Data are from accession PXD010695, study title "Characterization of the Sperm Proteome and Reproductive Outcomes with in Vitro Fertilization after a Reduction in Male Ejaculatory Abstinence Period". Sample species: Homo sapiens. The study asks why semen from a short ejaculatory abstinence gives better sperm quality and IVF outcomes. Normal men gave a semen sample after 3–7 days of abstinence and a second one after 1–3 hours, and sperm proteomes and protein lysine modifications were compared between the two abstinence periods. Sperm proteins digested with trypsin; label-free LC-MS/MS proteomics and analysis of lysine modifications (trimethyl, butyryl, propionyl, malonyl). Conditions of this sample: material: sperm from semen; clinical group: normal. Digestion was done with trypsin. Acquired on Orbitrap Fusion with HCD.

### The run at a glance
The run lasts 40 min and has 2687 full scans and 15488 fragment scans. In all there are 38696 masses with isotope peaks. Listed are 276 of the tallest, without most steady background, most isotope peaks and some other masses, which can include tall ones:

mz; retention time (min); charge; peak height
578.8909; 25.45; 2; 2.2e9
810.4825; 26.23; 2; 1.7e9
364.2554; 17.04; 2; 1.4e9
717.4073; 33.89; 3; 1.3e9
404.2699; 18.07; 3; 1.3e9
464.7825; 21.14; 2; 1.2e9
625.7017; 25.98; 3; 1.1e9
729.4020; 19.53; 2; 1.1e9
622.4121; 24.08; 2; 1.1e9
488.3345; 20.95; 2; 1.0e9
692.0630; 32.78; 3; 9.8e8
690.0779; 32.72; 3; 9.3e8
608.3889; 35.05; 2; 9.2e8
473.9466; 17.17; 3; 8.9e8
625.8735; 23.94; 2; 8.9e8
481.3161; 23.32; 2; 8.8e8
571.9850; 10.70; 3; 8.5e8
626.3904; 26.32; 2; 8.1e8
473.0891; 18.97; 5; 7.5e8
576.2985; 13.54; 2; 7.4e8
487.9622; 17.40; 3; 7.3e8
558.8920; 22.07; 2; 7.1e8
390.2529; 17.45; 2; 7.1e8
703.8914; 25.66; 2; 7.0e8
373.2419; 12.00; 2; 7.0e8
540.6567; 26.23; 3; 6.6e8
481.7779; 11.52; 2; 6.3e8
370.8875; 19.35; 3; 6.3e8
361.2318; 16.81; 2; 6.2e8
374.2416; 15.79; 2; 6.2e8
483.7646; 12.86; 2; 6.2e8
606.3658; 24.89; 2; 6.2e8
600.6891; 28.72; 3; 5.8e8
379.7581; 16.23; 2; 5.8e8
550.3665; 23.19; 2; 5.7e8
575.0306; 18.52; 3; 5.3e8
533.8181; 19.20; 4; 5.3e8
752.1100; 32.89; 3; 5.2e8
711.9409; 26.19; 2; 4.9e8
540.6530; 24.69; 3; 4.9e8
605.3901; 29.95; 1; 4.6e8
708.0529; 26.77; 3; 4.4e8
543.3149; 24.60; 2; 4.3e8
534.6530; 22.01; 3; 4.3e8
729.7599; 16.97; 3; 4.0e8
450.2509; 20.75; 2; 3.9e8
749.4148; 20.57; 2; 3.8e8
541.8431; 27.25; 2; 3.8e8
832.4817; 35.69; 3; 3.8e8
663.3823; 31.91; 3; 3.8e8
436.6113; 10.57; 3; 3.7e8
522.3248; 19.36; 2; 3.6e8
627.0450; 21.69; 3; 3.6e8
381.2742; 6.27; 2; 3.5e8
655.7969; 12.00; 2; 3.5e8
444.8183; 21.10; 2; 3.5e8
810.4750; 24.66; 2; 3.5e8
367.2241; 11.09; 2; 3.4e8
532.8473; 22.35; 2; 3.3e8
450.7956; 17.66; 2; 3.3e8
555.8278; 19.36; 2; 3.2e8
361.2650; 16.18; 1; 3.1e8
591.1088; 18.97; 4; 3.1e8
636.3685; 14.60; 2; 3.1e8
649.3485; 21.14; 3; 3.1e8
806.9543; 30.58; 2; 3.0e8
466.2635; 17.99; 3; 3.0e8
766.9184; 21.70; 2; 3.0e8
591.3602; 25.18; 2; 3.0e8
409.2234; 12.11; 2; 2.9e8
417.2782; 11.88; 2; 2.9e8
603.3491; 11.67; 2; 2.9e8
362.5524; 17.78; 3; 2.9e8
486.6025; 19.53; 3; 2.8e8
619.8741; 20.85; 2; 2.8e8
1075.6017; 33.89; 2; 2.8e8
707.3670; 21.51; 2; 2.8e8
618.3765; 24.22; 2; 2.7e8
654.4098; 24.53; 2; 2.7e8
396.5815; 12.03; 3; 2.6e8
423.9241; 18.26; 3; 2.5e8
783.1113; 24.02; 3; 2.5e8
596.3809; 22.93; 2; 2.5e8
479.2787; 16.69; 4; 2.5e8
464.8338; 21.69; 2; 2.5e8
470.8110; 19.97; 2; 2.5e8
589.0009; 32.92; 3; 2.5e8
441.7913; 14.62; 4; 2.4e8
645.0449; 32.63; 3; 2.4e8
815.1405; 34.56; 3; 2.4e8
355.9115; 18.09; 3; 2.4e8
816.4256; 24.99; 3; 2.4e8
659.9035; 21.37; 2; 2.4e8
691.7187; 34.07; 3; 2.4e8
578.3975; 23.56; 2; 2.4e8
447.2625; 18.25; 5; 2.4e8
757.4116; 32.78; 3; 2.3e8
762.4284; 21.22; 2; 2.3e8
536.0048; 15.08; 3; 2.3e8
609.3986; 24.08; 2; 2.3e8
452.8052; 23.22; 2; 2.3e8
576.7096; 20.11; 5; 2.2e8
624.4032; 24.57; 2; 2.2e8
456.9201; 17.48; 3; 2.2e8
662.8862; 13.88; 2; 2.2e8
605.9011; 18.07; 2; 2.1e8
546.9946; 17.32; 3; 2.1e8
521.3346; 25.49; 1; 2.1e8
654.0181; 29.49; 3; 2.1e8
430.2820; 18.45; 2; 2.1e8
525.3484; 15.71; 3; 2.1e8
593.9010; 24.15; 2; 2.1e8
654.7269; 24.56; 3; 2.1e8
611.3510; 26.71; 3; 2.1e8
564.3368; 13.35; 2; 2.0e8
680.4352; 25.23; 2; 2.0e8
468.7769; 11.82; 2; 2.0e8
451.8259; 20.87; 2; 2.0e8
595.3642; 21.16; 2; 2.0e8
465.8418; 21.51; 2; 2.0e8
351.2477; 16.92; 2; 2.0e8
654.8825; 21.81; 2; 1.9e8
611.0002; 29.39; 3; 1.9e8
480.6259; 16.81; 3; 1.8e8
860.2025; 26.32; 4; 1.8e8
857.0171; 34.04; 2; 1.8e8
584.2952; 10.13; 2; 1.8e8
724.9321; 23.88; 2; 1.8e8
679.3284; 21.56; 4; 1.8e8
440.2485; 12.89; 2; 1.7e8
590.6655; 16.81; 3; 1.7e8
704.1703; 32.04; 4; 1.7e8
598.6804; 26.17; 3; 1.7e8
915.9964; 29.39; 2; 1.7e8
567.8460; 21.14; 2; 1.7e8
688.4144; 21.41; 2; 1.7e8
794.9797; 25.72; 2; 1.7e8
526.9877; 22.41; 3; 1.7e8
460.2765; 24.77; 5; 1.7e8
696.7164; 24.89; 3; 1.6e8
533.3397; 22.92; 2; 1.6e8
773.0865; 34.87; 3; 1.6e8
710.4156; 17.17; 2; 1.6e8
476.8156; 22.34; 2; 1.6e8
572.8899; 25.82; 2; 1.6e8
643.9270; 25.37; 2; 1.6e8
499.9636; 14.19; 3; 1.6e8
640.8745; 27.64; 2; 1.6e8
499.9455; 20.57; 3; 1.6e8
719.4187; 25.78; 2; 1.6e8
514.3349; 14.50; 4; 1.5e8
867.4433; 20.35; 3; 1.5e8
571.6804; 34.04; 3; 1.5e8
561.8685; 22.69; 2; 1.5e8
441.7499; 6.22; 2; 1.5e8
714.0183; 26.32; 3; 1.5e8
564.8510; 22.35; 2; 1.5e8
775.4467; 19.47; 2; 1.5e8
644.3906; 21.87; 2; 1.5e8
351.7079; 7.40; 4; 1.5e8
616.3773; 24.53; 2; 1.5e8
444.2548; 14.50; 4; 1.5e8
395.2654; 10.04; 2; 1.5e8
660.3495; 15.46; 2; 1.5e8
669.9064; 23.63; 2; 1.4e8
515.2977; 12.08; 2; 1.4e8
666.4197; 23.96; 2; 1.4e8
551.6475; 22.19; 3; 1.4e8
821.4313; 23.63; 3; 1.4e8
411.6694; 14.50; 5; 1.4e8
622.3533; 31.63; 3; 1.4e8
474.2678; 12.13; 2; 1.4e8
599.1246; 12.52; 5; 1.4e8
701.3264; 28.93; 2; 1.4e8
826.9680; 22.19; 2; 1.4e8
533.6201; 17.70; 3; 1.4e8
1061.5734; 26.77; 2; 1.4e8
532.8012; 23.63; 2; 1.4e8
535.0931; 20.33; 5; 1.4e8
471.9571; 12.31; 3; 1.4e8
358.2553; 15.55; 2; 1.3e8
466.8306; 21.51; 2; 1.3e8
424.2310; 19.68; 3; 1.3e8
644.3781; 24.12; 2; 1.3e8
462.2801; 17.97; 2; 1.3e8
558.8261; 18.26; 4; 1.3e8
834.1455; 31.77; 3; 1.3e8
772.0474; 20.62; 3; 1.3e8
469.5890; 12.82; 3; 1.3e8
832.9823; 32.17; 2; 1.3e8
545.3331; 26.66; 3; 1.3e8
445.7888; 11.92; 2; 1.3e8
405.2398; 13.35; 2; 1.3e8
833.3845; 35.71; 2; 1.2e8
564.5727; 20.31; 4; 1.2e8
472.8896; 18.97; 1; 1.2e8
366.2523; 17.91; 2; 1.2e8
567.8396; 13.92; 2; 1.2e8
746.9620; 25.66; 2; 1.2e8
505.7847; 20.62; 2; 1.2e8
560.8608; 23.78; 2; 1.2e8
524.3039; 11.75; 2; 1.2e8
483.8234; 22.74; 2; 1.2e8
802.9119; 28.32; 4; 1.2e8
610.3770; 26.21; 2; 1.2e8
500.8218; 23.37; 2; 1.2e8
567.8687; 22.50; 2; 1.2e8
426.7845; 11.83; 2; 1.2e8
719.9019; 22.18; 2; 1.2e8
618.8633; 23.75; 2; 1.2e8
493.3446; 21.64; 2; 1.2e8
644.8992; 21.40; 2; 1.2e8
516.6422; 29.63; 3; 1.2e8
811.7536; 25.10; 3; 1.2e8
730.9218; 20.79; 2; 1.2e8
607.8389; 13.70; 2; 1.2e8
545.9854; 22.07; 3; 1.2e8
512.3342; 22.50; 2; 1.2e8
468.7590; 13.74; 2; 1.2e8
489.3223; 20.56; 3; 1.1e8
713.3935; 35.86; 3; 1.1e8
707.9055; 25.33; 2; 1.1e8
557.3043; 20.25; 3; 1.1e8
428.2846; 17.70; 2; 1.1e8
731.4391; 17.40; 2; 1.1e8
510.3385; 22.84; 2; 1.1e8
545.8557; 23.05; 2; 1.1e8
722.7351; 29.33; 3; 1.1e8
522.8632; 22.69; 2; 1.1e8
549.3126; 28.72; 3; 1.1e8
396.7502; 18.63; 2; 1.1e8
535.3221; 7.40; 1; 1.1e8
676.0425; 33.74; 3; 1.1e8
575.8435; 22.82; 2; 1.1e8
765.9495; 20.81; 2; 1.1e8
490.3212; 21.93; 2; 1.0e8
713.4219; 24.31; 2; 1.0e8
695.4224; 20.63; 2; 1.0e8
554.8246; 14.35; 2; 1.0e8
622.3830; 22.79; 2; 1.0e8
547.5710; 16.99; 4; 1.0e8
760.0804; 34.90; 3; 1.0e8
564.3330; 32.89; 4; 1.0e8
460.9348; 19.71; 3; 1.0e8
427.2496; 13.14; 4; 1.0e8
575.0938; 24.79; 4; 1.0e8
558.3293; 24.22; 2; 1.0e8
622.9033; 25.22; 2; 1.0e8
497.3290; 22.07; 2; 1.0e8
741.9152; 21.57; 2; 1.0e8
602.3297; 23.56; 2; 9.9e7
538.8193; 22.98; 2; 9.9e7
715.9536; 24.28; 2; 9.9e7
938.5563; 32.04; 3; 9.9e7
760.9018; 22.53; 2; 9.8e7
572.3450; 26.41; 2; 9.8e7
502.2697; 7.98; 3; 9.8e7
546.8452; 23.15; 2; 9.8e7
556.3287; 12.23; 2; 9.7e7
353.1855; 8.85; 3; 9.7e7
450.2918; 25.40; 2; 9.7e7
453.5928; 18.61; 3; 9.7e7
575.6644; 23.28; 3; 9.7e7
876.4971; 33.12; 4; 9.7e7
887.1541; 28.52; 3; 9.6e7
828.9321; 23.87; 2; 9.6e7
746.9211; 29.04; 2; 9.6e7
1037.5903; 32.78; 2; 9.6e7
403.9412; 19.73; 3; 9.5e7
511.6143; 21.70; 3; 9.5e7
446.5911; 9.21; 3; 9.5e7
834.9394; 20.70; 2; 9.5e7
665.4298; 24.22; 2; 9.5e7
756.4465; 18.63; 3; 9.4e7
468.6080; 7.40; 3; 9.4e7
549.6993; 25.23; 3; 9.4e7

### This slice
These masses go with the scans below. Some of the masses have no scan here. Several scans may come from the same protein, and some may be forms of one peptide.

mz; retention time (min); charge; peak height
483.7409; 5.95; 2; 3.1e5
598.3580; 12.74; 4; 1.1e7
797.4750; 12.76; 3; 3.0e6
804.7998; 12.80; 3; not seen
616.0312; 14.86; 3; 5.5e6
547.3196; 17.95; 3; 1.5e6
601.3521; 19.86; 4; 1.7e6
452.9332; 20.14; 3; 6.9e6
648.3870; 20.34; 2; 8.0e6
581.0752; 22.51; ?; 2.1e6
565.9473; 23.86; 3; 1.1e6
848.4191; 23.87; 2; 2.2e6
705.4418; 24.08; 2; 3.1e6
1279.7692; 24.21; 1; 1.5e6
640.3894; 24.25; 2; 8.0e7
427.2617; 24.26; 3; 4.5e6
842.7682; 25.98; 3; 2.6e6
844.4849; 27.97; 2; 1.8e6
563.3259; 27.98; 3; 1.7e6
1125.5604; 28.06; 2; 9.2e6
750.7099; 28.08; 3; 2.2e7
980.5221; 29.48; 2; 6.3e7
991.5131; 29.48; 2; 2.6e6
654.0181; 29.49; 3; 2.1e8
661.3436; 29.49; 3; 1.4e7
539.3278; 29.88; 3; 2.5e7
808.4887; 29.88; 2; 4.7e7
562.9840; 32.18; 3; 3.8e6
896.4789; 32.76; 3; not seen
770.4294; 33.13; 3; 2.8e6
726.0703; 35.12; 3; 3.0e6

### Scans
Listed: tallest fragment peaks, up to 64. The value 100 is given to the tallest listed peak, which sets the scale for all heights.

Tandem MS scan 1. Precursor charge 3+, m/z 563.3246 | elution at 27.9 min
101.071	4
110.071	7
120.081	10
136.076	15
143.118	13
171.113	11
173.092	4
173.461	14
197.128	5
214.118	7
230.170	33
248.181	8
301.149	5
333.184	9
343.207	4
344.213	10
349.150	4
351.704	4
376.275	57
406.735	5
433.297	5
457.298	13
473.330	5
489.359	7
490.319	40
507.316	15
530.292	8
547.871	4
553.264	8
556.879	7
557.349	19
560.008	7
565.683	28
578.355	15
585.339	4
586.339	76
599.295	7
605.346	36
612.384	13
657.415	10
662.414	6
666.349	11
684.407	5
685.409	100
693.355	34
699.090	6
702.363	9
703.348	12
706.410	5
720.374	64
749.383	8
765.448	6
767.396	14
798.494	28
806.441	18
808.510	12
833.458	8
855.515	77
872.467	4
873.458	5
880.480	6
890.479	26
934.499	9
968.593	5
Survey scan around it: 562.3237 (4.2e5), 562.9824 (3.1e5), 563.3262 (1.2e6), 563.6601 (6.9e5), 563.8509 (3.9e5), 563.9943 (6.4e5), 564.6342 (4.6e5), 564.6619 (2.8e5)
Best hit: [TMT6plex]-NLEVLGLDDNK[TMT6plex] (confidence 0.99)
Fragment matches: 376.275 y1 | 490.319 y2 | 605.346 y3 | 720.374 y4 | 833.458 y5 | 890.479 y6 | 344.213 b1 | 457.298 b2 | 586.339 b3 | 685.409 b4 | 798.494 b5 | 855.515 b6 | 968.593 b7 | 702.363 y4-H2O | 703.348 y4-NH3 | 872.467 y6-H2O | 873.458 y6-NH3 | 657.415 a4 | 143.118 int. LG-CO | 171.113 int. LG | 230.170 tag ion

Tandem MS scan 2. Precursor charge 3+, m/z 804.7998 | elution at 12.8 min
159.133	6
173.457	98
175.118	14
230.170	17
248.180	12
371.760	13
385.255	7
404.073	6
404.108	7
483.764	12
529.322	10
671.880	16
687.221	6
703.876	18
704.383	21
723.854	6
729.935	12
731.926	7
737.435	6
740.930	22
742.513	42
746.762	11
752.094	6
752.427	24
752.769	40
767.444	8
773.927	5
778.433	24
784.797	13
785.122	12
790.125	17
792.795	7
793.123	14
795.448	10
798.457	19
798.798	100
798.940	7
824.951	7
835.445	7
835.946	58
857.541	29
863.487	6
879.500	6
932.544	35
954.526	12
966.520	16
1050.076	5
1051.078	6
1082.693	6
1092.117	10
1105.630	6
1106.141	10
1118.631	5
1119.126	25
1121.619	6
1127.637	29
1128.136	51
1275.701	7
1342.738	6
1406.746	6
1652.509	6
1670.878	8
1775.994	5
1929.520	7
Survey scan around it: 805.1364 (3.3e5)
Best hit: [TMT6plex]-TK[TMT6plex]EDEK[TMT6plex]DDK[TMT6plex]PIR with a sodium ion in place of a proton (+21.982 Da); the site is not settled (confidence 0.90)
Fragment matches: 175.118 y1 | 385.255 y3 | 742.513 y4 | 371.760 y4++ | 857.541 y5 | 740.930 y8++ | 932.544 b4 | 778.433 b7++ | 1670.878 b8 | 835.946 b8++ | 731.926 y8-H2O++ | 798.798 prec-H2O+++ | 230.170 tag ion

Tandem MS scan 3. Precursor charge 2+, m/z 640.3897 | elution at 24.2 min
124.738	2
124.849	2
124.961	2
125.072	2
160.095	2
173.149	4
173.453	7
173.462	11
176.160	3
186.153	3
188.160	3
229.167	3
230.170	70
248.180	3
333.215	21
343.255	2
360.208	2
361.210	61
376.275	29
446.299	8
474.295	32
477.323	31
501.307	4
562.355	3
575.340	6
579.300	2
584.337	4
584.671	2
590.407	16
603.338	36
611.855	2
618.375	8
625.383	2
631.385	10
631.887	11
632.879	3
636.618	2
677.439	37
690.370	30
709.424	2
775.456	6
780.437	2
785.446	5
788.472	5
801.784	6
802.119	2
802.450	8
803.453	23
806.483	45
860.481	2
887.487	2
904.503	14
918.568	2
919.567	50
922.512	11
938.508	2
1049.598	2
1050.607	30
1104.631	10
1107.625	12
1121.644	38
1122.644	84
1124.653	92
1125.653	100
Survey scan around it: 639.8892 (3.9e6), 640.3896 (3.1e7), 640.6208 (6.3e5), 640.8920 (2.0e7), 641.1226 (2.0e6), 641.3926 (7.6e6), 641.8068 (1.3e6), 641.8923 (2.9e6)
Best hit: [TMT6plex]-MIESLTK[TMT6plex] (confidence 0.99)
Fragment matches: 376.275 y1 | 477.323 y2 | 590.407 y3 | 677.439 y4 | 806.483 y5 | 919.567 y6 | 361.210 b1 | 474.295 b2 | 603.338 b3 | 690.370 b4 | 803.453 b5 | 904.503 b6 | 788.472 y5-H2O | 785.446 b5-H2O | 333.215 a1 | 446.299 a2 | 575.340 a3 | 775.456 a5 | 631.385 prec-H2O++ | 230.170 tag ion | 631.887 prec-H2O++ isotope

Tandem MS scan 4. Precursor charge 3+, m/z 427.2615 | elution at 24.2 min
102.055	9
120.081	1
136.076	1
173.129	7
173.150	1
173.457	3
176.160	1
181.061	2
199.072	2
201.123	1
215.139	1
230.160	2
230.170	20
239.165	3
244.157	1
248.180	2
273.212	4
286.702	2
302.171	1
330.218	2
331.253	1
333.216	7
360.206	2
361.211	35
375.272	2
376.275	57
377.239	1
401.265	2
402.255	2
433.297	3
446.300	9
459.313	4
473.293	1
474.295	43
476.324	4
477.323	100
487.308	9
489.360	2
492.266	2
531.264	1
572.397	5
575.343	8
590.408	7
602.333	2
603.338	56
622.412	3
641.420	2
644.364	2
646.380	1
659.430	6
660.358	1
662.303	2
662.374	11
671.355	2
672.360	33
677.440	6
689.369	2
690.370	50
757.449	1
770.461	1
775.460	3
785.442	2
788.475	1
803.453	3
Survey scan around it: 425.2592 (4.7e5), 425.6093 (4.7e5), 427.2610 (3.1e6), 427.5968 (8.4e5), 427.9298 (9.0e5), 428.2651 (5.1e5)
Same neutral mass as scan 3, at another charge and at about the same time. The peaks in common include scan 3's b2, b3, b4, b5, y1, y2, y3 and y4.
Best hit: [TMT6plex]-MIESLTK[TMT6plex] (confidence 0.99)
Fragment matches: 376.275 y1 | 477.323 y2 | 239.165 y2++ | 590.408 y3 | 677.440 y4 | 361.211 b1 | 474.295 b2 | 603.338 b3 | 690.370 b4 | 803.453 b5 | 459.313 y2-H2O | 230.160 y2-H2O++ | 572.397 y3-H2O | 286.702 y3-H2O++ | 659.430 y4-H2O | 330.218 y4-H2O++ | 788.475 y5-H2O | 672.360 b4-H2O | 785.442 b5-H2O | 333.216 a1 | 446.300 a2 | 575.343 a3 | 662.374 a4 | 775.460 a5 | 173.129 int. SL-CO | 201.123 int. SL | 215.139 int. LT | 302.171 int. SLT | 102.055 immonium E | 230.170 tag ion

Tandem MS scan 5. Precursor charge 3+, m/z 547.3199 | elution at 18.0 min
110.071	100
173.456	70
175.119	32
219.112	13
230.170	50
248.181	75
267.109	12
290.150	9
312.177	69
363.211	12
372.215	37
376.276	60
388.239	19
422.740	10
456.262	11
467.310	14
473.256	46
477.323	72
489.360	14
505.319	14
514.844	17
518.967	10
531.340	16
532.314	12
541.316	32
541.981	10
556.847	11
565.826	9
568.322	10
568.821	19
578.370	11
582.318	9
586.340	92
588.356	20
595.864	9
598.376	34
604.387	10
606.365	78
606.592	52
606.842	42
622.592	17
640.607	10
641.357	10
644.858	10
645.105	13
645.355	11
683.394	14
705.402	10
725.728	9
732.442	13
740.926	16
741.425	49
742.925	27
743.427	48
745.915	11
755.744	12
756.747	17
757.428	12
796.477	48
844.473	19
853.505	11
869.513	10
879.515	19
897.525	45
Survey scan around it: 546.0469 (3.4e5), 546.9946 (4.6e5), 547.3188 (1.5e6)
Best hit: [TMT6plex]-NELPLTHETK[TMT6plex] (confidence 0.99)
Fragment matches: 376.276 y1 | 477.323 y2 | 606.365 y3 | 743.427 y4 | 372.215 y4++ | 844.473 y5 | 422.740 y5++ | 473.256 b2 | 586.340 b3 | 683.394 b4 | 796.477 b5 | 897.525 b6 | 582.318 b8++ | 588.356 y3-H2O | 363.211 y4-H2O++ | 879.515 b6-H2O | 541.316 prec-H2O+++ | 267.109 int. HE | 110.071 immonium H | 230.170 tag ion

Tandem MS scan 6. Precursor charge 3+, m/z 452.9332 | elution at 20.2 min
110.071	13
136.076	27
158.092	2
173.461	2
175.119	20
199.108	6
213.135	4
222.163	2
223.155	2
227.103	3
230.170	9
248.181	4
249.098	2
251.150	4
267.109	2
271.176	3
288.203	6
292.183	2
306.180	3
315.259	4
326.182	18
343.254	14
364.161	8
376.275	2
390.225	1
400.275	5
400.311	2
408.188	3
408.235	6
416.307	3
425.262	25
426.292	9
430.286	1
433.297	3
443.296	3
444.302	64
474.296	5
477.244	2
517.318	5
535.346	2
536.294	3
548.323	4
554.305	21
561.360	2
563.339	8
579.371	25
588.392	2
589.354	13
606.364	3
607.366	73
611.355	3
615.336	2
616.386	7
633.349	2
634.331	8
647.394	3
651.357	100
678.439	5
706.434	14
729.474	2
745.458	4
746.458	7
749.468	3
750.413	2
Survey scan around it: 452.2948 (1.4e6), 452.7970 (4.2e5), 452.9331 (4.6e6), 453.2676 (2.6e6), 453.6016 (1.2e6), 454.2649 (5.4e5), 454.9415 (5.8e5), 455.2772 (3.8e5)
Best hit: [TMT6plex]-LTYVPEHIR (confidence 0.99)
Fragment matches: 175.119 y1 | 288.203 y2 | 425.262 y3 | 213.135 y3++ | 554.305 y4 | 651.357 y5 | 326.182 y5++ | 343.254 b1 | 444.302 b2 | 607.366 b3 | 706.434 b4 | 158.092 y1-NH3 | 271.176 y2-NH3 | 408.235 y3-NH3 | 536.294 y4-H2O | 633.349 y5-H2O | 634.331 y5-NH3 | 426.292 b2-H2O | 589.354 b3-H2O | 315.259 a1 | 416.307 a2 | 579.371 a3 | 678.439 a4 | 199.108 int. PE-CO | 223.155 int. HI-CO | 227.103 int. PE | 249.098 int. EH-H2O | 251.150 int. HI | 267.109 int. EH | 364.161 int. PEH | 477.244 int. PEHI | 110.071 immonium H | 136.076 immonium Y | 230.170 tag ion

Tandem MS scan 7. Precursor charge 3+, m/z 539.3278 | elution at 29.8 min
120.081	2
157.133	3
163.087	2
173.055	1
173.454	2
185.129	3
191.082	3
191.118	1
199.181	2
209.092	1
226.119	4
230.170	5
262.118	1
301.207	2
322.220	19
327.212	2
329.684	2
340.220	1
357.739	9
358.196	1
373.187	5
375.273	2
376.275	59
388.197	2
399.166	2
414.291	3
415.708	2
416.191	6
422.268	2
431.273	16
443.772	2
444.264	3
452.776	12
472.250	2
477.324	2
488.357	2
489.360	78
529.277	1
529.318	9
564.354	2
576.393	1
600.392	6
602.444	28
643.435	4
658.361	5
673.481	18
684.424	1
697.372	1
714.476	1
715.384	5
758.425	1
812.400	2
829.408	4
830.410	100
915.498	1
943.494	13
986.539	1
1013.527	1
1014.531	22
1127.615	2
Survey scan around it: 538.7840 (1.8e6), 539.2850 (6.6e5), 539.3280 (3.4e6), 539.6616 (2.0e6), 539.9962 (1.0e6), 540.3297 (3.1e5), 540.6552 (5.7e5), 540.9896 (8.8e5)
Best hit: [TMT6plex]-ALDEGDIALLK[TMT6plex] (confidence 0.99)
Fragment matches: 376.275 y1 | 489.360 y2 | 602.444 y3 | 673.481 y4 | 301.207 b1 | 414.291 b2 | 529.318 b3 | 658.361 b4 | 715.384 b5 | 830.410 b6 | 943.494 b7 | 1014.531 b8 | 1127.615 b9 | 697.372 b5-H2O | 812.400 b6-H2O | 915.498 a7 | 986.539 a8 | 157.133 int. IA-CO | 173.055 int. GD | 185.129 int. IA | 230.170 tag ion

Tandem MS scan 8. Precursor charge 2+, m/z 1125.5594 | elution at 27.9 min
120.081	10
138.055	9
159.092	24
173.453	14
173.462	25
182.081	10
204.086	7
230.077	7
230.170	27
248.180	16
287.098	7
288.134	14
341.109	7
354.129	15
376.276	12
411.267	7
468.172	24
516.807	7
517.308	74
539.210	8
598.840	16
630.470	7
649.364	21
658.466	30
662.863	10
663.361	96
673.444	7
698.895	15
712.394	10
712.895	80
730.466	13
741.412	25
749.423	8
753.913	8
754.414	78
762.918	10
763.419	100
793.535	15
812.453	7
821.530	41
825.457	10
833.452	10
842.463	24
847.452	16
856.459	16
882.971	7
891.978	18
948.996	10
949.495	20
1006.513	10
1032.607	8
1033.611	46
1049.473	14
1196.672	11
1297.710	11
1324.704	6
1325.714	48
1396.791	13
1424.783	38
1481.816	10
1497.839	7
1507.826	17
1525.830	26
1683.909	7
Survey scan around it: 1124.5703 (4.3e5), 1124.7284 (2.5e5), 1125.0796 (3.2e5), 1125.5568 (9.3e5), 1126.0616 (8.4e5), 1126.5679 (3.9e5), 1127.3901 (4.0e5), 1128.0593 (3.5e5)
Best hit: [TMT6plex]-AK[TMT6plex]YPDYEVTWANDGY (confidence 0.99)
Fragment matches: 182.081 y1 | 354.129 y3 | 468.172 y4 | 539.210 y5 | 658.466 b2 | 821.530 b3 | 1033.611 b5 | 1196.672 b6 | 1325.714 b7 | 663.361 b7++ | 1424.783 b8 | 712.895 b8++ | 1525.830 b9 | 763.419 b9++ | 856.459 b10++ | 891.978 b11++ | 948.996 b12++ | 1006.513 b13++ | 1507.826 b9-H2O | 754.414 b9-H2O++ | 847.452 b10-H2O++ | 882.971 b11-H2O++ | 630.470 a2 | 793.535 a3 | 1396.791 a8 | 1497.839 a9 | 230.077 int. ND | 287.098 int. NDG | 288.134 int. TW | 159.092 immonium W | 230.170 tag ion | 949.495 b12++ isotope

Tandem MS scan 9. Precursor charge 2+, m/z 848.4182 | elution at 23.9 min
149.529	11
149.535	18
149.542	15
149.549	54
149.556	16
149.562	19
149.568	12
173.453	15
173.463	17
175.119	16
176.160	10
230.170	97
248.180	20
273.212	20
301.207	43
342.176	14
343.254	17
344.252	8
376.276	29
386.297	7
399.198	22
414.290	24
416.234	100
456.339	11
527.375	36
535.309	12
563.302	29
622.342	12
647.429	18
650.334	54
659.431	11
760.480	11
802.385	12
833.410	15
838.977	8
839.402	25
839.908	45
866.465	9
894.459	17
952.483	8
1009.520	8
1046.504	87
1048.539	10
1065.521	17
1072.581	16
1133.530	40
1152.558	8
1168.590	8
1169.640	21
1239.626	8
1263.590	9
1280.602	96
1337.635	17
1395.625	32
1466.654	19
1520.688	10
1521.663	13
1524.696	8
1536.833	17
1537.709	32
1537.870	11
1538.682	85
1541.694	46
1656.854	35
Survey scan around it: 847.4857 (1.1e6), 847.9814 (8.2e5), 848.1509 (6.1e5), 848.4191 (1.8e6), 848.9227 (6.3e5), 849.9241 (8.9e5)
Best hit: [TMT6plex]-ADFSPFGNSQGPSR (confidence 0.99)
Fragment matches: 175.119 y1 | 802.385 y8 | 1046.504 y10 | 1133.530 y11 | 1395.625 y13 | 301.207 b1 | 416.234 b2 | 563.302 b3 | 650.334 b4 | 894.459 b6 | 1065.521 b8 | 1152.558 b9 | 1280.602 b10 | 1337.635 b11 | 342.176 y3-NH3 | 399.198 y4-NH3 | 1263.590 b10-NH3 | 273.212 a1 | 535.309 a3 | 622.342 a4 | 866.465 a6 | 839.402 prec-H2O++ | 839.908 prec-NH3++ | 230.170 tag ion

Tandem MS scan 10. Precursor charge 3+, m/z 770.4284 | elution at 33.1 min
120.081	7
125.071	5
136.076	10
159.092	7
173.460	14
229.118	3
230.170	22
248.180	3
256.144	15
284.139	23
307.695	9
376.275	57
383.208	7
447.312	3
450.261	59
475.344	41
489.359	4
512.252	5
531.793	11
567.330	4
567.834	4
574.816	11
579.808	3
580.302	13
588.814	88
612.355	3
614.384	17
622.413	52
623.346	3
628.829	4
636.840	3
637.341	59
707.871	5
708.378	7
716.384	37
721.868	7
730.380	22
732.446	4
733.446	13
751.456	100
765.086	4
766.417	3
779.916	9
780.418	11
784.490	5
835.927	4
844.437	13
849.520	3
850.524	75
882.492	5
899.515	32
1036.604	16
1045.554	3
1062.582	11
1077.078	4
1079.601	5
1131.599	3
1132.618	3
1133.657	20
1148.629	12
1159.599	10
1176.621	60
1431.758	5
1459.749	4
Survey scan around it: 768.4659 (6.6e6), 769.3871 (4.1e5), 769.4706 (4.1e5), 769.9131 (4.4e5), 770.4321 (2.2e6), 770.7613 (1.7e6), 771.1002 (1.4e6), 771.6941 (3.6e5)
Best hit: [TMT6plex]-RLDGIDYNPWVEFVK[TMT6plex] (confidence 0.99)
Fragment matches: 376.275 y1 | 475.344 y2 | 622.413 y3 | 751.456 y4 | 850.524 y5 | 1036.604 y6 | 1133.657 y7 | 567.330 y7++ | 614.384 b3 | 307.695 b3++ | 784.490 b5 | 899.515 b6 | 450.261 b6++ | 1062.582 b7 | 531.793 b7++ | 1176.621 b8 | 588.814 b8++ | 637.341 b9++ | 1459.749 b10 | 730.380 b10++ | 779.916 b11++ | 844.437 b12++ | 733.446 y4-H2O | 882.492 b6-NH3 | 1045.554 b7-NH3 | 1159.599 b8-NH3 | 579.808 b8-H2O++ | 580.302 b8-NH3++ | 628.829 b9-NH3++ | 721.868 b10-NH3++ | 835.927 b12-NH3++ | 1148.629 a8 | 1431.758 a10 | 229.118 int. LD | 256.144 int. PW-CO | 284.139 int. PW | 383.208 int. PWV | 512.252 int. PWVE | 120.081 immonium F | 136.076 immonium Y | 159.092 immonium W | 230.170 tag ion | 567.834 y7++ isotope | 780.418 b11++ isotope

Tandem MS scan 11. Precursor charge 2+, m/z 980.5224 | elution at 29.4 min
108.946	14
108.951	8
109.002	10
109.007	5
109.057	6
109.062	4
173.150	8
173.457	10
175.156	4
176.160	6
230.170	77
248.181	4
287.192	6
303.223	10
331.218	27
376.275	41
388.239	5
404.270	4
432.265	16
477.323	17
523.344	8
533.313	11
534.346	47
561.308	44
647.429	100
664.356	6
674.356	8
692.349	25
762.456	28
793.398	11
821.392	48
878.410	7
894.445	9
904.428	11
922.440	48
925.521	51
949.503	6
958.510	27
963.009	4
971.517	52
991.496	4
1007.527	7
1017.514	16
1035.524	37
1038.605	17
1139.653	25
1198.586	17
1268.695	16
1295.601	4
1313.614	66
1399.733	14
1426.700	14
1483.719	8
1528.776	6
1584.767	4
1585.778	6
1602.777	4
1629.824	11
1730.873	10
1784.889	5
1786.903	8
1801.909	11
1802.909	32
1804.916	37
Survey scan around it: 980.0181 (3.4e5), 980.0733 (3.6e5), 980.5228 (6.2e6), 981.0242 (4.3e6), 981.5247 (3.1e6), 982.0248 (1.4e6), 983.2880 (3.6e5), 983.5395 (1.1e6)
Best hit: [TMT6plex]-TTEMETIYDLGTK[TMT6plex] (confidence 0.99)
Fragment matches: 376.275 y1 | 477.323 y2 | 534.346 y3 | 647.429 y4 | 762.456 y5 | 925.521 y6 | 1038.605 y7 | 1139.653 y8 | 1268.695 y9 | 1399.733 y10 | 1528.776 y11 | 1629.824 y12 | 331.218 b1 | 432.265 b2 | 561.308 b3 | 692.349 b4 | 821.392 b5 | 922.440 b6 | 1035.524 b7 | 1198.586 b8 | 1313.614 b9 | 1426.700 b10 | 1483.719 b11 | 1584.767 b12 | 904.428 b6-H2O | 1017.514 b7-H2O | 1295.601 b9-H2O | 303.223 a1 | 404.270 a2 | 533.313 a3 | 664.356 a4 | 793.398 a5 | 894.445 a6 | 1007.527 a7 | 971.517 prec-H2O++ | 230.170 tag ion | 1585.778 b12 isotope

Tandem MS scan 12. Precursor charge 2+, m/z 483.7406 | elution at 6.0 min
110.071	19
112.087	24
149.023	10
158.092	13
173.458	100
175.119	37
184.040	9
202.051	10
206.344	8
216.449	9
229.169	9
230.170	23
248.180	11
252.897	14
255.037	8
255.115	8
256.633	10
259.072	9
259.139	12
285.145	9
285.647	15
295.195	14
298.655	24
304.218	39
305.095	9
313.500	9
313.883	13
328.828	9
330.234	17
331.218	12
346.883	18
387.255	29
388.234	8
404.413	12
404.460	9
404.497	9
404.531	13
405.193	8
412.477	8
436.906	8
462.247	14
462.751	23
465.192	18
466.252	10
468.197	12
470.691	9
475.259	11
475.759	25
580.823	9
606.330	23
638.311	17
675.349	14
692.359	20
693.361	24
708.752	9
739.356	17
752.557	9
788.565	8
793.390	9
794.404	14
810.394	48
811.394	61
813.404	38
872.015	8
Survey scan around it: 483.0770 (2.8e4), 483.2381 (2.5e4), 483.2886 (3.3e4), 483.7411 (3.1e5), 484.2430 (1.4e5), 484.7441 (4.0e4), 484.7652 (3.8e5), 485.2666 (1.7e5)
Best hit: unassigned

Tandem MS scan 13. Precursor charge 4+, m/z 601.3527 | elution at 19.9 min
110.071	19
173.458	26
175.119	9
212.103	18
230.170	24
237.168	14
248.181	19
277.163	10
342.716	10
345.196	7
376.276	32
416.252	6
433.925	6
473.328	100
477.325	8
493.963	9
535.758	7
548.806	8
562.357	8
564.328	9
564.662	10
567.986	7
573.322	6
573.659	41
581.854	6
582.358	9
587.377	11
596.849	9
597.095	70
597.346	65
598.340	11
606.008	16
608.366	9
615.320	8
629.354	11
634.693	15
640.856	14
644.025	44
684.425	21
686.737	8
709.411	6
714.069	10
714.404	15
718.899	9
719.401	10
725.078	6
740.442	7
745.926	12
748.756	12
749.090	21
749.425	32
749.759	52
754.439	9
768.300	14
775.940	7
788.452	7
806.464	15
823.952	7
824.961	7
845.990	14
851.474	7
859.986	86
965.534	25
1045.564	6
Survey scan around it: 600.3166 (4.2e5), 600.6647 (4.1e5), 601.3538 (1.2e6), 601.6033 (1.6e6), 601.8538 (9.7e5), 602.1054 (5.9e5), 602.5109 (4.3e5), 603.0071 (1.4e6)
Best hit: [TMT6plex]-DK[TMT6plex]EFYRPIPNPNPK[TMT6plex] (confidence 0.99)
Fragment matches: 376.276 y1 | 473.328 y2 | 237.168 y2++ | 587.377 y3 | 684.425 y4 | 342.716 y4++ | 686.737 y13+++ | 345.196 b1 | 416.252 b3++ | 754.439 b8++ | 859.986 b10++ | 573.659 b10+++ | 606.008 b11+++ | 965.534 b12++ | 644.025 b12+++ | 640.856 b6-NH3++ | 745.926 b8-NH3++ | 851.474 b10-NH3++ | 596.849 prec-H2O++++ | 597.095 prec-NH3++++ | 212.103 int. PN | 230.170 tag ion | 597.346 prec-NH3++++ isotope

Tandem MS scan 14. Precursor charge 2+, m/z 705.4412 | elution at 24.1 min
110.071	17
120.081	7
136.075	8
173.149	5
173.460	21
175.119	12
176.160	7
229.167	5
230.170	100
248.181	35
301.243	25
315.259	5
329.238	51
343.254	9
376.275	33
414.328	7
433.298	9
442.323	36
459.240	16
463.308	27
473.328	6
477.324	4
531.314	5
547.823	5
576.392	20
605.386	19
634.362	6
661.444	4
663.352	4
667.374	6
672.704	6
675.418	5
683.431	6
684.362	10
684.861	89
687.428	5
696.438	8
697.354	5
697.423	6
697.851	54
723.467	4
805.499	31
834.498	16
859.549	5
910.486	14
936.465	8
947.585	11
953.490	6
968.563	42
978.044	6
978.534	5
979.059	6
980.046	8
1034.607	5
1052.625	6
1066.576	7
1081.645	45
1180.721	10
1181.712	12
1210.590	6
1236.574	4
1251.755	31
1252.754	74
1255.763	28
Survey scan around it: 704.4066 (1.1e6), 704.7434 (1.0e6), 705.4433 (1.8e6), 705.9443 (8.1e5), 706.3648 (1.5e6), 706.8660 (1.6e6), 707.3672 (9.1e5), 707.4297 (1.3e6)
Best hit: [TMT6plex]-VIYTQLSK[TMT6plex] (confidence 0.99)
Fragment matches: 376.275 y1 | 463.308 y2 | 576.392 y3 | 805.499 y5 | 968.563 y6 | 1081.645 y7 | 329.238 b1 | 442.323 b2 | 605.386 b3 | 834.498 b5 | 947.585 b6 | 1034.607 b7 | 687.428 y4-NH3 | 301.243 a1 | 414.328 a2 | 696.438 prec-H2O++ | 136.075 immonium Y | 230.170 tag ion

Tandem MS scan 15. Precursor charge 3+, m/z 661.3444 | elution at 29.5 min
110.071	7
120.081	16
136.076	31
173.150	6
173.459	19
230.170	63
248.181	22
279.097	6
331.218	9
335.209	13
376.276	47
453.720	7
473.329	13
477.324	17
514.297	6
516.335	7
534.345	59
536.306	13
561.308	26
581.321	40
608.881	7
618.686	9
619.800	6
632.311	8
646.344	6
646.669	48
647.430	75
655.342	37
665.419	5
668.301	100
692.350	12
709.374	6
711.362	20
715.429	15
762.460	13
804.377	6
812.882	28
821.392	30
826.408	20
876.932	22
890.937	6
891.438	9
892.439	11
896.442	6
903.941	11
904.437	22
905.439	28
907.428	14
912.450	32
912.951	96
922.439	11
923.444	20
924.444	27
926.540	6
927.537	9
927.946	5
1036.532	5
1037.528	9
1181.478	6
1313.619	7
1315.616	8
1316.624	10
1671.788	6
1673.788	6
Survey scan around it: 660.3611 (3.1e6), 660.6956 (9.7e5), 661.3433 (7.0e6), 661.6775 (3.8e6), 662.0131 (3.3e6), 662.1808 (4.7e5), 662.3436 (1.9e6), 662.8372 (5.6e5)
Relative to scan 11, the neutral mass is about 21.98 Da heavier. The peaks in common include that scan's b3, b4, b5, b6, y1, y2, y3 and y4.
Best hit: [TMT6plex]-TTEMETIYDLGTK[TMT6plex] with a sodium ion in place of a proton (+21.982 Da); the site is not settled (confidence 0.90)
Fragment matches: 376.276 y1 | 477.324 y2 | 534.345 y3 | 647.430 y4 | 581.321 y8++ | 711.362 y10++ | 826.408 y12++ | 331.218 b1 | 561.308 b3 | 692.350 b4 | 821.392 b5 | 922.439 b6 | 516.335 y3-H2O | 904.437 b6-H2O | 655.342 prec-H2O+++ | 136.076 immonium Y | 230.170 tag ion

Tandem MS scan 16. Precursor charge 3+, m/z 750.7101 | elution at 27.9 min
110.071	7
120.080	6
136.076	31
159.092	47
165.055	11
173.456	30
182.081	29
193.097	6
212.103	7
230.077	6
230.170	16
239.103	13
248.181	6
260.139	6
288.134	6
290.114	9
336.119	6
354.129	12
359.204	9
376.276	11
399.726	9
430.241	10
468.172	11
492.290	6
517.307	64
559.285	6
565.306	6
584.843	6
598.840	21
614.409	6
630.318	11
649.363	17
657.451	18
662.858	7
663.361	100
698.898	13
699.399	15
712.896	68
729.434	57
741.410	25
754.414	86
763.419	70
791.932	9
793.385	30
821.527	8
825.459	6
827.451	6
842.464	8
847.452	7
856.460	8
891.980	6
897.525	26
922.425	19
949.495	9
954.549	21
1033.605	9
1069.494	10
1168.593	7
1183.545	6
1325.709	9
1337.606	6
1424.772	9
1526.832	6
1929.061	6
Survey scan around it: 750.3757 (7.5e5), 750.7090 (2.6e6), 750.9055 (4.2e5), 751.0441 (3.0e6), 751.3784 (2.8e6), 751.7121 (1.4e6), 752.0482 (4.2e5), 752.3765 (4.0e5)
Same neutral mass as scan 8, at another charge and at about the same time. Recurring here: that scan's b8, b8++, b9++, b10++, b11++, y1, y3 and y4.
Best hit: [TMT6plex]-AK[TMT6plex]YPDYEVTWANDGY (confidence 0.99)
Fragment matches: 182.081 y1 | 239.103 y2 | 354.129 y3 | 468.172 y4 | 821.527 b3 | 1033.605 b5 | 517.307 b5++ | 598.840 b6++ | 1325.709 b7 | 663.361 b7++ | 1424.772 b8 | 712.896 b8++ | 763.419 b9++ | 856.460 b10++ | 891.980 b11++ | 336.119 y3-H2O | 754.414 b9-H2O++ | 847.452 b10-H2O++ | 230.077 int. ND | 260.139 int. TW-CO | 288.134 int. TW | 136.076 immonium Y | 159.092 immonium W | 230.170 tag ion

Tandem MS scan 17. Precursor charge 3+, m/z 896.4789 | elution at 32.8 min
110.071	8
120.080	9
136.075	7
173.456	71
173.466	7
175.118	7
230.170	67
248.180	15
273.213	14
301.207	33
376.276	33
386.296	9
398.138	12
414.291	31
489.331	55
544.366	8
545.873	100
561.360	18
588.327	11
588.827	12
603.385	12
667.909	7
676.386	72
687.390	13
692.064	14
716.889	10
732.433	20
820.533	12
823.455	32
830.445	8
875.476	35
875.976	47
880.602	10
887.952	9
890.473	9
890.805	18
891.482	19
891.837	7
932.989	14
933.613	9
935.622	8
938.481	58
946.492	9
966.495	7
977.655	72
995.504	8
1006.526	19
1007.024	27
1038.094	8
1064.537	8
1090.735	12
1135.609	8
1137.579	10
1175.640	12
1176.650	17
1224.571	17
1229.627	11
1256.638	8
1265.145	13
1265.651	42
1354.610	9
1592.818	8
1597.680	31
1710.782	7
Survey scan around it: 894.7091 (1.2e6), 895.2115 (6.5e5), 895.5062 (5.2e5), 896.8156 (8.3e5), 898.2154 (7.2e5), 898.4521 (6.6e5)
Best hit: [TMT6plex]-ALFDFN[Deamidated]GNDEEDLPFK[TMT6plex]K[TMT6plex] (confidence 0.99)
Fragment matches: 376.276 y1 | 880.602 y3 | 977.655 y4 | 489.331 y4++ | 1090.735 y5 | 545.873 y5++ | 603.385 y6++ | 667.909 y7++ | 732.433 y8++ | 875.476 y11++ | 932.989 y12++ | 1006.526 y13++ | 1137.579 y15++ | 301.207 b1 | 414.291 b2 | 561.360 b3 | 676.386 b4 | 823.455 b5 | 938.481 b6 | 995.504 b7 | 1224.571 b9 | 1597.680 b12 | 1710.782 b13 | 273.213 a1 | 386.296 a2 | 890.473 prec-H2O+++ | 890.805 prec-NH3+++ | 120.080 immonium F | 230.170 tag ion | 875.976 y11++ isotope | 1007.024 y13++ isotope

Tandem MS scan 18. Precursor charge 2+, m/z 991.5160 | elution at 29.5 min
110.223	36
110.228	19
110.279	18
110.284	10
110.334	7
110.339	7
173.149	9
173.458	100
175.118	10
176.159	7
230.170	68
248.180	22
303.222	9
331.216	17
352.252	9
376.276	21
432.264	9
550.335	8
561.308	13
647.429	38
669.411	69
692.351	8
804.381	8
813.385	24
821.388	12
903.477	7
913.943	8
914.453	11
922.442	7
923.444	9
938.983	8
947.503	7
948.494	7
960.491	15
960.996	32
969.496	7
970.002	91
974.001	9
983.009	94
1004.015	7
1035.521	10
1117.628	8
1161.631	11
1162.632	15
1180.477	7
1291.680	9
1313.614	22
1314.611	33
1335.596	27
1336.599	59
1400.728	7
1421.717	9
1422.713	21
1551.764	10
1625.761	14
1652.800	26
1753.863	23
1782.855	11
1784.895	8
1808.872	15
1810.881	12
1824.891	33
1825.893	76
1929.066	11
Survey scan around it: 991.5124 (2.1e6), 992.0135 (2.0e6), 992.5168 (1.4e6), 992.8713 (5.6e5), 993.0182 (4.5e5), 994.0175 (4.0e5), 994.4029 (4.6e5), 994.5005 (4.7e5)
Same neutral mass as scan 15, in a different charge state and at about the same time. Shared peaks include that scan's b1, b3, b4, b5, b6, y1 and y4.
Best hit: [TMT6plex]-TTEMETIYDLGTK[TMT6plex] and a sodium ion in place of a proton (+21.982 Da), position not fixed by the fragments (confidence 0.90)
Fragment matches: 376.276 y1 | 647.429 y4 | 947.503 y6 | 1161.631 y8 | 1421.717 y10 | 331.216 b1 | 432.264 b2 | 561.308 b3 | 692.351 b4 | 821.388 b5 | 922.442 b6 | 1035.521 b7 | 1335.596 b9 | 303.222 a1 | 983.009 prec-NH3++ | 230.170 tag ion | 1162.632 y8 isotope

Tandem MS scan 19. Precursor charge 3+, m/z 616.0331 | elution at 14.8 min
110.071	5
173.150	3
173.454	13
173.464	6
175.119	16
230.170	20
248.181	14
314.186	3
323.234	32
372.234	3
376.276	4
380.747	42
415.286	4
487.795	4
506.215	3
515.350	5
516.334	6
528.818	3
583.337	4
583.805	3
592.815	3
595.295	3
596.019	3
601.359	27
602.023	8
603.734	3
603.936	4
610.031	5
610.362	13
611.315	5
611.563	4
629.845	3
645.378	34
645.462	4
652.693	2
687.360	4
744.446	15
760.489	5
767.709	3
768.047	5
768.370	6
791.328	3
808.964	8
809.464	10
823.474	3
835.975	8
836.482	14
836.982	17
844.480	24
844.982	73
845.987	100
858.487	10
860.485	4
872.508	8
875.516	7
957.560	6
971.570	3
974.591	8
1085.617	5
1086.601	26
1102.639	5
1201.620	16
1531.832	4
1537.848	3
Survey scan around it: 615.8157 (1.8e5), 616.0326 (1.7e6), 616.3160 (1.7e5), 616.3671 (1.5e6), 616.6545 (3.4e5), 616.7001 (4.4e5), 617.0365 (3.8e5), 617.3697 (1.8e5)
Best hit: [TMT6plex]-KGTEVQVDDIK[TMT6plex]R (confidence 0.75) or K[TMT6plex]GTEVQVDDIK[TMT6plex]R (confidence 0.20)
Fragment matches (best match): 175.119 y1 | 645.462 y3 | 323.234 y3++ | 760.489 y4 | 380.747 y4++ | 875.516 y5 | 974.591 y6 | 487.795 y6++ | 1102.639 y7 | 601.359 y8++ | 415.286 b2 | 516.334 b3 | 645.378 b4 | 744.446 b5 | 872.508 b6 | 971.570 b7 | 1086.601 b8 | 1201.620 b9 | 836.482 b11++ | 515.350 y2-NH3 | 372.234 y4-NH3++ | 858.487 y5-NH3 | 957.560 y6-NH3 | 1085.617 y7-NH3 | 314.186 b4-H2O++ | 610.031 prec-H2O+++ | 230.170 tag ion | 836.982 b11++ isotope

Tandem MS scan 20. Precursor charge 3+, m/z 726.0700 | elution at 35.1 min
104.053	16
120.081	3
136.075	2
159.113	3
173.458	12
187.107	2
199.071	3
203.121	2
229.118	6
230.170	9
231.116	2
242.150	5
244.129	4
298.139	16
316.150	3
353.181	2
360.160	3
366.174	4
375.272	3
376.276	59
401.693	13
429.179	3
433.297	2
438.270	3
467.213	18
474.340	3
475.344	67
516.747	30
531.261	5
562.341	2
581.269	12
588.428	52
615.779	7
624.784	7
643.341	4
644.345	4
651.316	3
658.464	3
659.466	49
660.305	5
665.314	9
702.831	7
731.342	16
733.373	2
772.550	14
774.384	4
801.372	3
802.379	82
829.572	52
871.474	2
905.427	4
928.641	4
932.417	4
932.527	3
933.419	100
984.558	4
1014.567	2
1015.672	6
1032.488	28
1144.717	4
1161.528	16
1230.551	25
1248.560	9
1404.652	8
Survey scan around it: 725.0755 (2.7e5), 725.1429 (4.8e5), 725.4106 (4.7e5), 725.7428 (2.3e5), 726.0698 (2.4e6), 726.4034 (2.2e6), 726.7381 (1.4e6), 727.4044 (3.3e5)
Best hit: [TMT6plex]-GEDEAAMVESVGLALVK[TMT6plex] (confidence 0.99)
Fragment matches: 376.276 y1 | 475.344 y2 | 588.428 y3 | 659.466 y4 | 772.550 y5 | 829.572 y6 | 928.641 y7 | 1015.672 y8 | 1144.717 y9 | 531.261 b3 | 660.305 b4 | 731.342 b5 | 802.379 b6 | 933.419 b7 | 1032.488 b8 | 1161.528 b9 | 1248.560 b10 | 1404.652 b12 | 1230.551 b10-H2O | 774.384 a6 | 905.427 a7 | 159.113 int. SV-CO | 187.107 int. SV | 203.121 int. MV-CO | 229.118 int. VE | 231.116 int. MV | 242.150 int. GLA | 244.129 int. SVG | 298.139 int. VES-H2O | 316.150 int. VES | 360.160 int. MVE | 104.053 immonium M | 230.170 tag ion

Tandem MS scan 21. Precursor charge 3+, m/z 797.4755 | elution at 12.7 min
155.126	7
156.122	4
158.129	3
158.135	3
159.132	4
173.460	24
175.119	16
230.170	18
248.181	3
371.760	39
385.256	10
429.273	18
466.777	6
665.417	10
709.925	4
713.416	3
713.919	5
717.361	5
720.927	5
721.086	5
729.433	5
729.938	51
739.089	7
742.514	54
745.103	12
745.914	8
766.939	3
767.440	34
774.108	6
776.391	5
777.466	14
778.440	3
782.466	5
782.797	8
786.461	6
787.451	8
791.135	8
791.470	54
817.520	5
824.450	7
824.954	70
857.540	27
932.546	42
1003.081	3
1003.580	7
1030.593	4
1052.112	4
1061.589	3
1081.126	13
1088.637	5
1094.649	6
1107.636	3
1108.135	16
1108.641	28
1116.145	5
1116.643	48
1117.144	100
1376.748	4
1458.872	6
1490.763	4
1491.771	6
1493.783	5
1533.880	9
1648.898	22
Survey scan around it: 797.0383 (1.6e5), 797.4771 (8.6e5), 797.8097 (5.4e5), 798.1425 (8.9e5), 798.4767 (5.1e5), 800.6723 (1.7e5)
Compared with scan 2, the neutral mass is about 21.97 Da lighter. Shared peaks include scan 2's b4, y1, y3, y4, y4++ and y5. Moved by the same mass, divided by the ion's charge: scan 2's b7++ to 767.440, b8 to 1648.898, b8++ to 824.954, y8++ to 729.938.
Best hit: [TMT6plex]-TK[TMT6plex]EDEK[TMT6plex]DDK[TMT6plex]PIR (confidence 0.99)
Fragment matches: 175.119 y1 | 385.256 y3 | 742.514 y4 | 371.760 y4++ | 857.540 y5 | 429.273 y5++ | 665.417 y7++ | 1458.872 y8 | 729.938 y8++ | 787.451 y9++ | 1030.593 y11++ | 817.520 b3 | 932.546 b4 | 466.777 b4++ | 1061.589 b5 | 709.925 b6++ | 1533.880 b7 | 767.440 b7++ | 1648.898 b8 | 824.954 b8++ | 1003.580 b9++ | 1052.112 b10++ | 1108.641 b11++ | 720.927 y8-H2O++ | 778.440 y9-H2O++ | 791.470 prec-H2O+++ | 717.361 int. DEK[TMT6plex]D | 230.170 tag ion

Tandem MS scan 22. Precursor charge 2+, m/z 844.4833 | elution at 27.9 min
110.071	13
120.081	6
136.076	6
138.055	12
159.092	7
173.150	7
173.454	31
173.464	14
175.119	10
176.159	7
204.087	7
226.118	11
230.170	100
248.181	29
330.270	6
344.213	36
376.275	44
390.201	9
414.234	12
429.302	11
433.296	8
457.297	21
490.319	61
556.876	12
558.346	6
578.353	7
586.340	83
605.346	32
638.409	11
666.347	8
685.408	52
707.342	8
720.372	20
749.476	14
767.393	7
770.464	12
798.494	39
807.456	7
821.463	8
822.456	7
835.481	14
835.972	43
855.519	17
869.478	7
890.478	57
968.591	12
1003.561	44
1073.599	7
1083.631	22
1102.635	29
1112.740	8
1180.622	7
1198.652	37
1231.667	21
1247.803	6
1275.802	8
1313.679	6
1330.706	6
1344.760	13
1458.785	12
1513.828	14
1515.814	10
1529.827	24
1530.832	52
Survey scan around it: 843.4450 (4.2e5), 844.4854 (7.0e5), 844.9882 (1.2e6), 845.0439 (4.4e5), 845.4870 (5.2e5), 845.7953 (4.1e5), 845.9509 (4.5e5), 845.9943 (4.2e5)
The same neutral mass as scan 1, in a different charge state and at about the same time. Recurring here: that scan's b5, b6, b7, y1, y2, y3, y4 and y6.
Best hit: [TMT6plex]-NLEVLGLDDNK[TMT6plex] (confidence 0.99)
Fragment matches: 376.275 y1 | 490.319 y2 | 605.346 y3 | 720.372 y4 | 890.478 y6 | 1003.561 y7 | 1102.635 y8 | 1231.667 y9 | 1344.760 y10 | 344.213 b1 | 457.297 b2 | 586.340 b3 | 685.408 b4 | 798.494 b5 | 855.519 b6 | 968.591 b7 | 1083.631 b8 | 1198.652 b9 | 429.302 a2 | 558.346 a3 | 835.481 prec-H2O++ | 835.972 prec-NH3++ | 230.170 tag ion

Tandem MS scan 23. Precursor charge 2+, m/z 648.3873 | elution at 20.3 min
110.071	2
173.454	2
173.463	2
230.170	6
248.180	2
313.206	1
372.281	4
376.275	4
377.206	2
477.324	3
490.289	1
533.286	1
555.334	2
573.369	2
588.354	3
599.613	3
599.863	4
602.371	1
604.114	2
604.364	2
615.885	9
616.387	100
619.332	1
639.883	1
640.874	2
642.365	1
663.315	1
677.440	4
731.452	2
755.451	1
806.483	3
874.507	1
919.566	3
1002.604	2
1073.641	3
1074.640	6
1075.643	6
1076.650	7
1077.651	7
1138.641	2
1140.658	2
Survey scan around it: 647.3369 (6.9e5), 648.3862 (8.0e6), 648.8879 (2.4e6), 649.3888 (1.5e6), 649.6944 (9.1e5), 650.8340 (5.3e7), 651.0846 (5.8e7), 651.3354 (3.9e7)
Compared with scan 3, this peptide measures about 16.00 Da heavier. Recurring here: scan 3's y1, y2, y4, y5 and y6. Moved by the same mass: that scan's b1 to 377.206, b2 to 490.289, b3 to 619.332.
Best hit: [TMT6plex]-M[Oxidation]IESLTK[TMT6plex] (confidence 0.90)
Fragment matches: 376.275 y1 | 477.324 y2 | 677.440 y4 | 806.483 y5 | 919.566 y6 | 377.206 b1 | 490.289 b2 | 619.332 b3 | 555.334 b3-CH4SO | 642.365 b4-CH4SO | 755.451 b5-CH4SO | 616.387 prec-CH4SO++ | 230.170 tag ion

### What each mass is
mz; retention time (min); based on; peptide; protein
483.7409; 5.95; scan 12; unknown; -
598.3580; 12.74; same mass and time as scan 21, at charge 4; [TMT6plex]-TK[TMT6plex]EDEK[TMT6plex]DDK[TMT6plex]PIR; PSMC2
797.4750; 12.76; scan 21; [TMT6plex]-TK[TMT6plex]EDEK[TMT6plex]DDK[TMT6plex]PIR; PSMC2
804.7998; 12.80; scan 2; [TMT6plex]-TK[TMT6plex]EDEK[TMT6plex]DDK[TMT6plex]PIR with a sodium ion in place of a proton (+21.982 Da) (unlocalised); PSMC2
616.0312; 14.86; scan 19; [TMT6plex]-KGTEVQVDDIK[TMT6plex]R (site uncertain); RUVBL2
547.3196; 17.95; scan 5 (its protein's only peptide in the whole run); [TMT6plex]-NELPLTHETK[TMT6plex]; MALT1 (rests on one peptide)
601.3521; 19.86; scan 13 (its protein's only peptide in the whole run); [TMT6plex]-DK[TMT6plex]EFYRPIPNPNPK[TMT6plex]; SPMIP9 (rests on one peptide)
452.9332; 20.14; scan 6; [TMT6plex]-LTYVPEHIR; LRRIQ4
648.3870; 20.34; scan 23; [TMT6plex]-M[Oxidation]IESLTK[TMT6plex]; RUVBL2
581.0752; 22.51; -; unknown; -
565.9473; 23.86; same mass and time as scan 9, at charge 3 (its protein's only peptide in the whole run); [TMT6plex]-ADFSPFGNSQGPSR; RAB3GAP2 (rests on one peptide)
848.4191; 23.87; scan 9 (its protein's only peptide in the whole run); [TMT6plex]-ADFSPFGNSQGPSR; RAB3GAP2 (rests on one peptide)
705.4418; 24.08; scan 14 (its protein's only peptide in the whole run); [TMT6plex]-VIYTQLSK[TMT6plex]; IKBKB (rests on one peptide)
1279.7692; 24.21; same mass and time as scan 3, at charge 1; [TMT6plex]-MIESLTK[TMT6plex]; RUVBL2
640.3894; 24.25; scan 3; [TMT6plex]-MIESLTK[TMT6plex]; RUVBL2
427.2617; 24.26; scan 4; [TMT6plex]-MIESLTK[TMT6plex]; RUVBL2
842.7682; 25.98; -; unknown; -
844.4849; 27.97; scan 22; [TMT6plex]-NLEVLGLDDNK[TMT6plex]; LRRIQ4
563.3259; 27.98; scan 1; [TMT6plex]-NLEVLGLDDNK[TMT6plex]; LRRIQ4
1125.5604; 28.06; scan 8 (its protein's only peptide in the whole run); [TMT6plex]-AK[TMT6plex]YPDYEVTWANDGY; PHPT1 (rests on one peptide)
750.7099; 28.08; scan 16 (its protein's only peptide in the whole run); [TMT6plex]-AK[TMT6plex]YPDYEVTWANDGY; PHPT1 (rests on one peptide)
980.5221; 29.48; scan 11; [TMT6plex]-TTEMETIYDLGTK[TMT6plex]; RUVBL2
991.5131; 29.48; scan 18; [TMT6plex]-TTEMETIYDLGTK[TMT6plex], carrying a sodium ion in place of a proton (+21.982 Da) at an undetermined site; RUVBL2
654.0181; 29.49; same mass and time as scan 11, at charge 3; [TMT6plex]-TTEMETIYDLGTK[TMT6plex]; RUVBL2
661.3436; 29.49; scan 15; [TMT6plex]-TTEMETIYDLGTK[TMT6plex], carrying a sodium ion in place of a proton (+21.982 Da) at an undetermined site; RUVBL2
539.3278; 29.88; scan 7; [TMT6plex]-ALDEGDIALLK[TMT6plex]; PSMC2
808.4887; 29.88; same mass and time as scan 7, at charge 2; [TMT6plex]-ALDEGDIALLK[TMT6plex]; PSMC2
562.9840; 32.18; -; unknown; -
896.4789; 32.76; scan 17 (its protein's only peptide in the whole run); [TMT6plex]-ALFDFN[Deamidated]GNDEEDLPFK[TMT6plex]K[TMT6plex]; CRK (rests on one peptide)
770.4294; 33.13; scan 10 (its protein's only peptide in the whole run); [TMT6plex]-RLDGIDYNPWVEFVK[TMT6plex]; KYAT1 (rests on one peptide)
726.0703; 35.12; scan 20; [TMT6plex]-GEDEAAMVESVGLALVK[TMT6plex]; GNE

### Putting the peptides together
- Scans 1, 6 and 22: 2 peptides of Leucine-rich repeat and IQ domain-containing protein 4 (LRRIQ4, A6NIV6). These scans cover residues 327-337 and 387-395 of its 560 residues.
- Scans 2, 7 and 21: 2 peptides of 26S proteasome regulatory subunit 7 (PSMC2, P35998). These scans cover residues 12-34 of its 433 residues.
- Scans 3, 4, 11, 15, 18, 19 and 23: 3 peptides of RuvB-like 2 (RUVBL2, Q9Y230). These scans cover residues 165-184 and 417-428 of its 463 residues.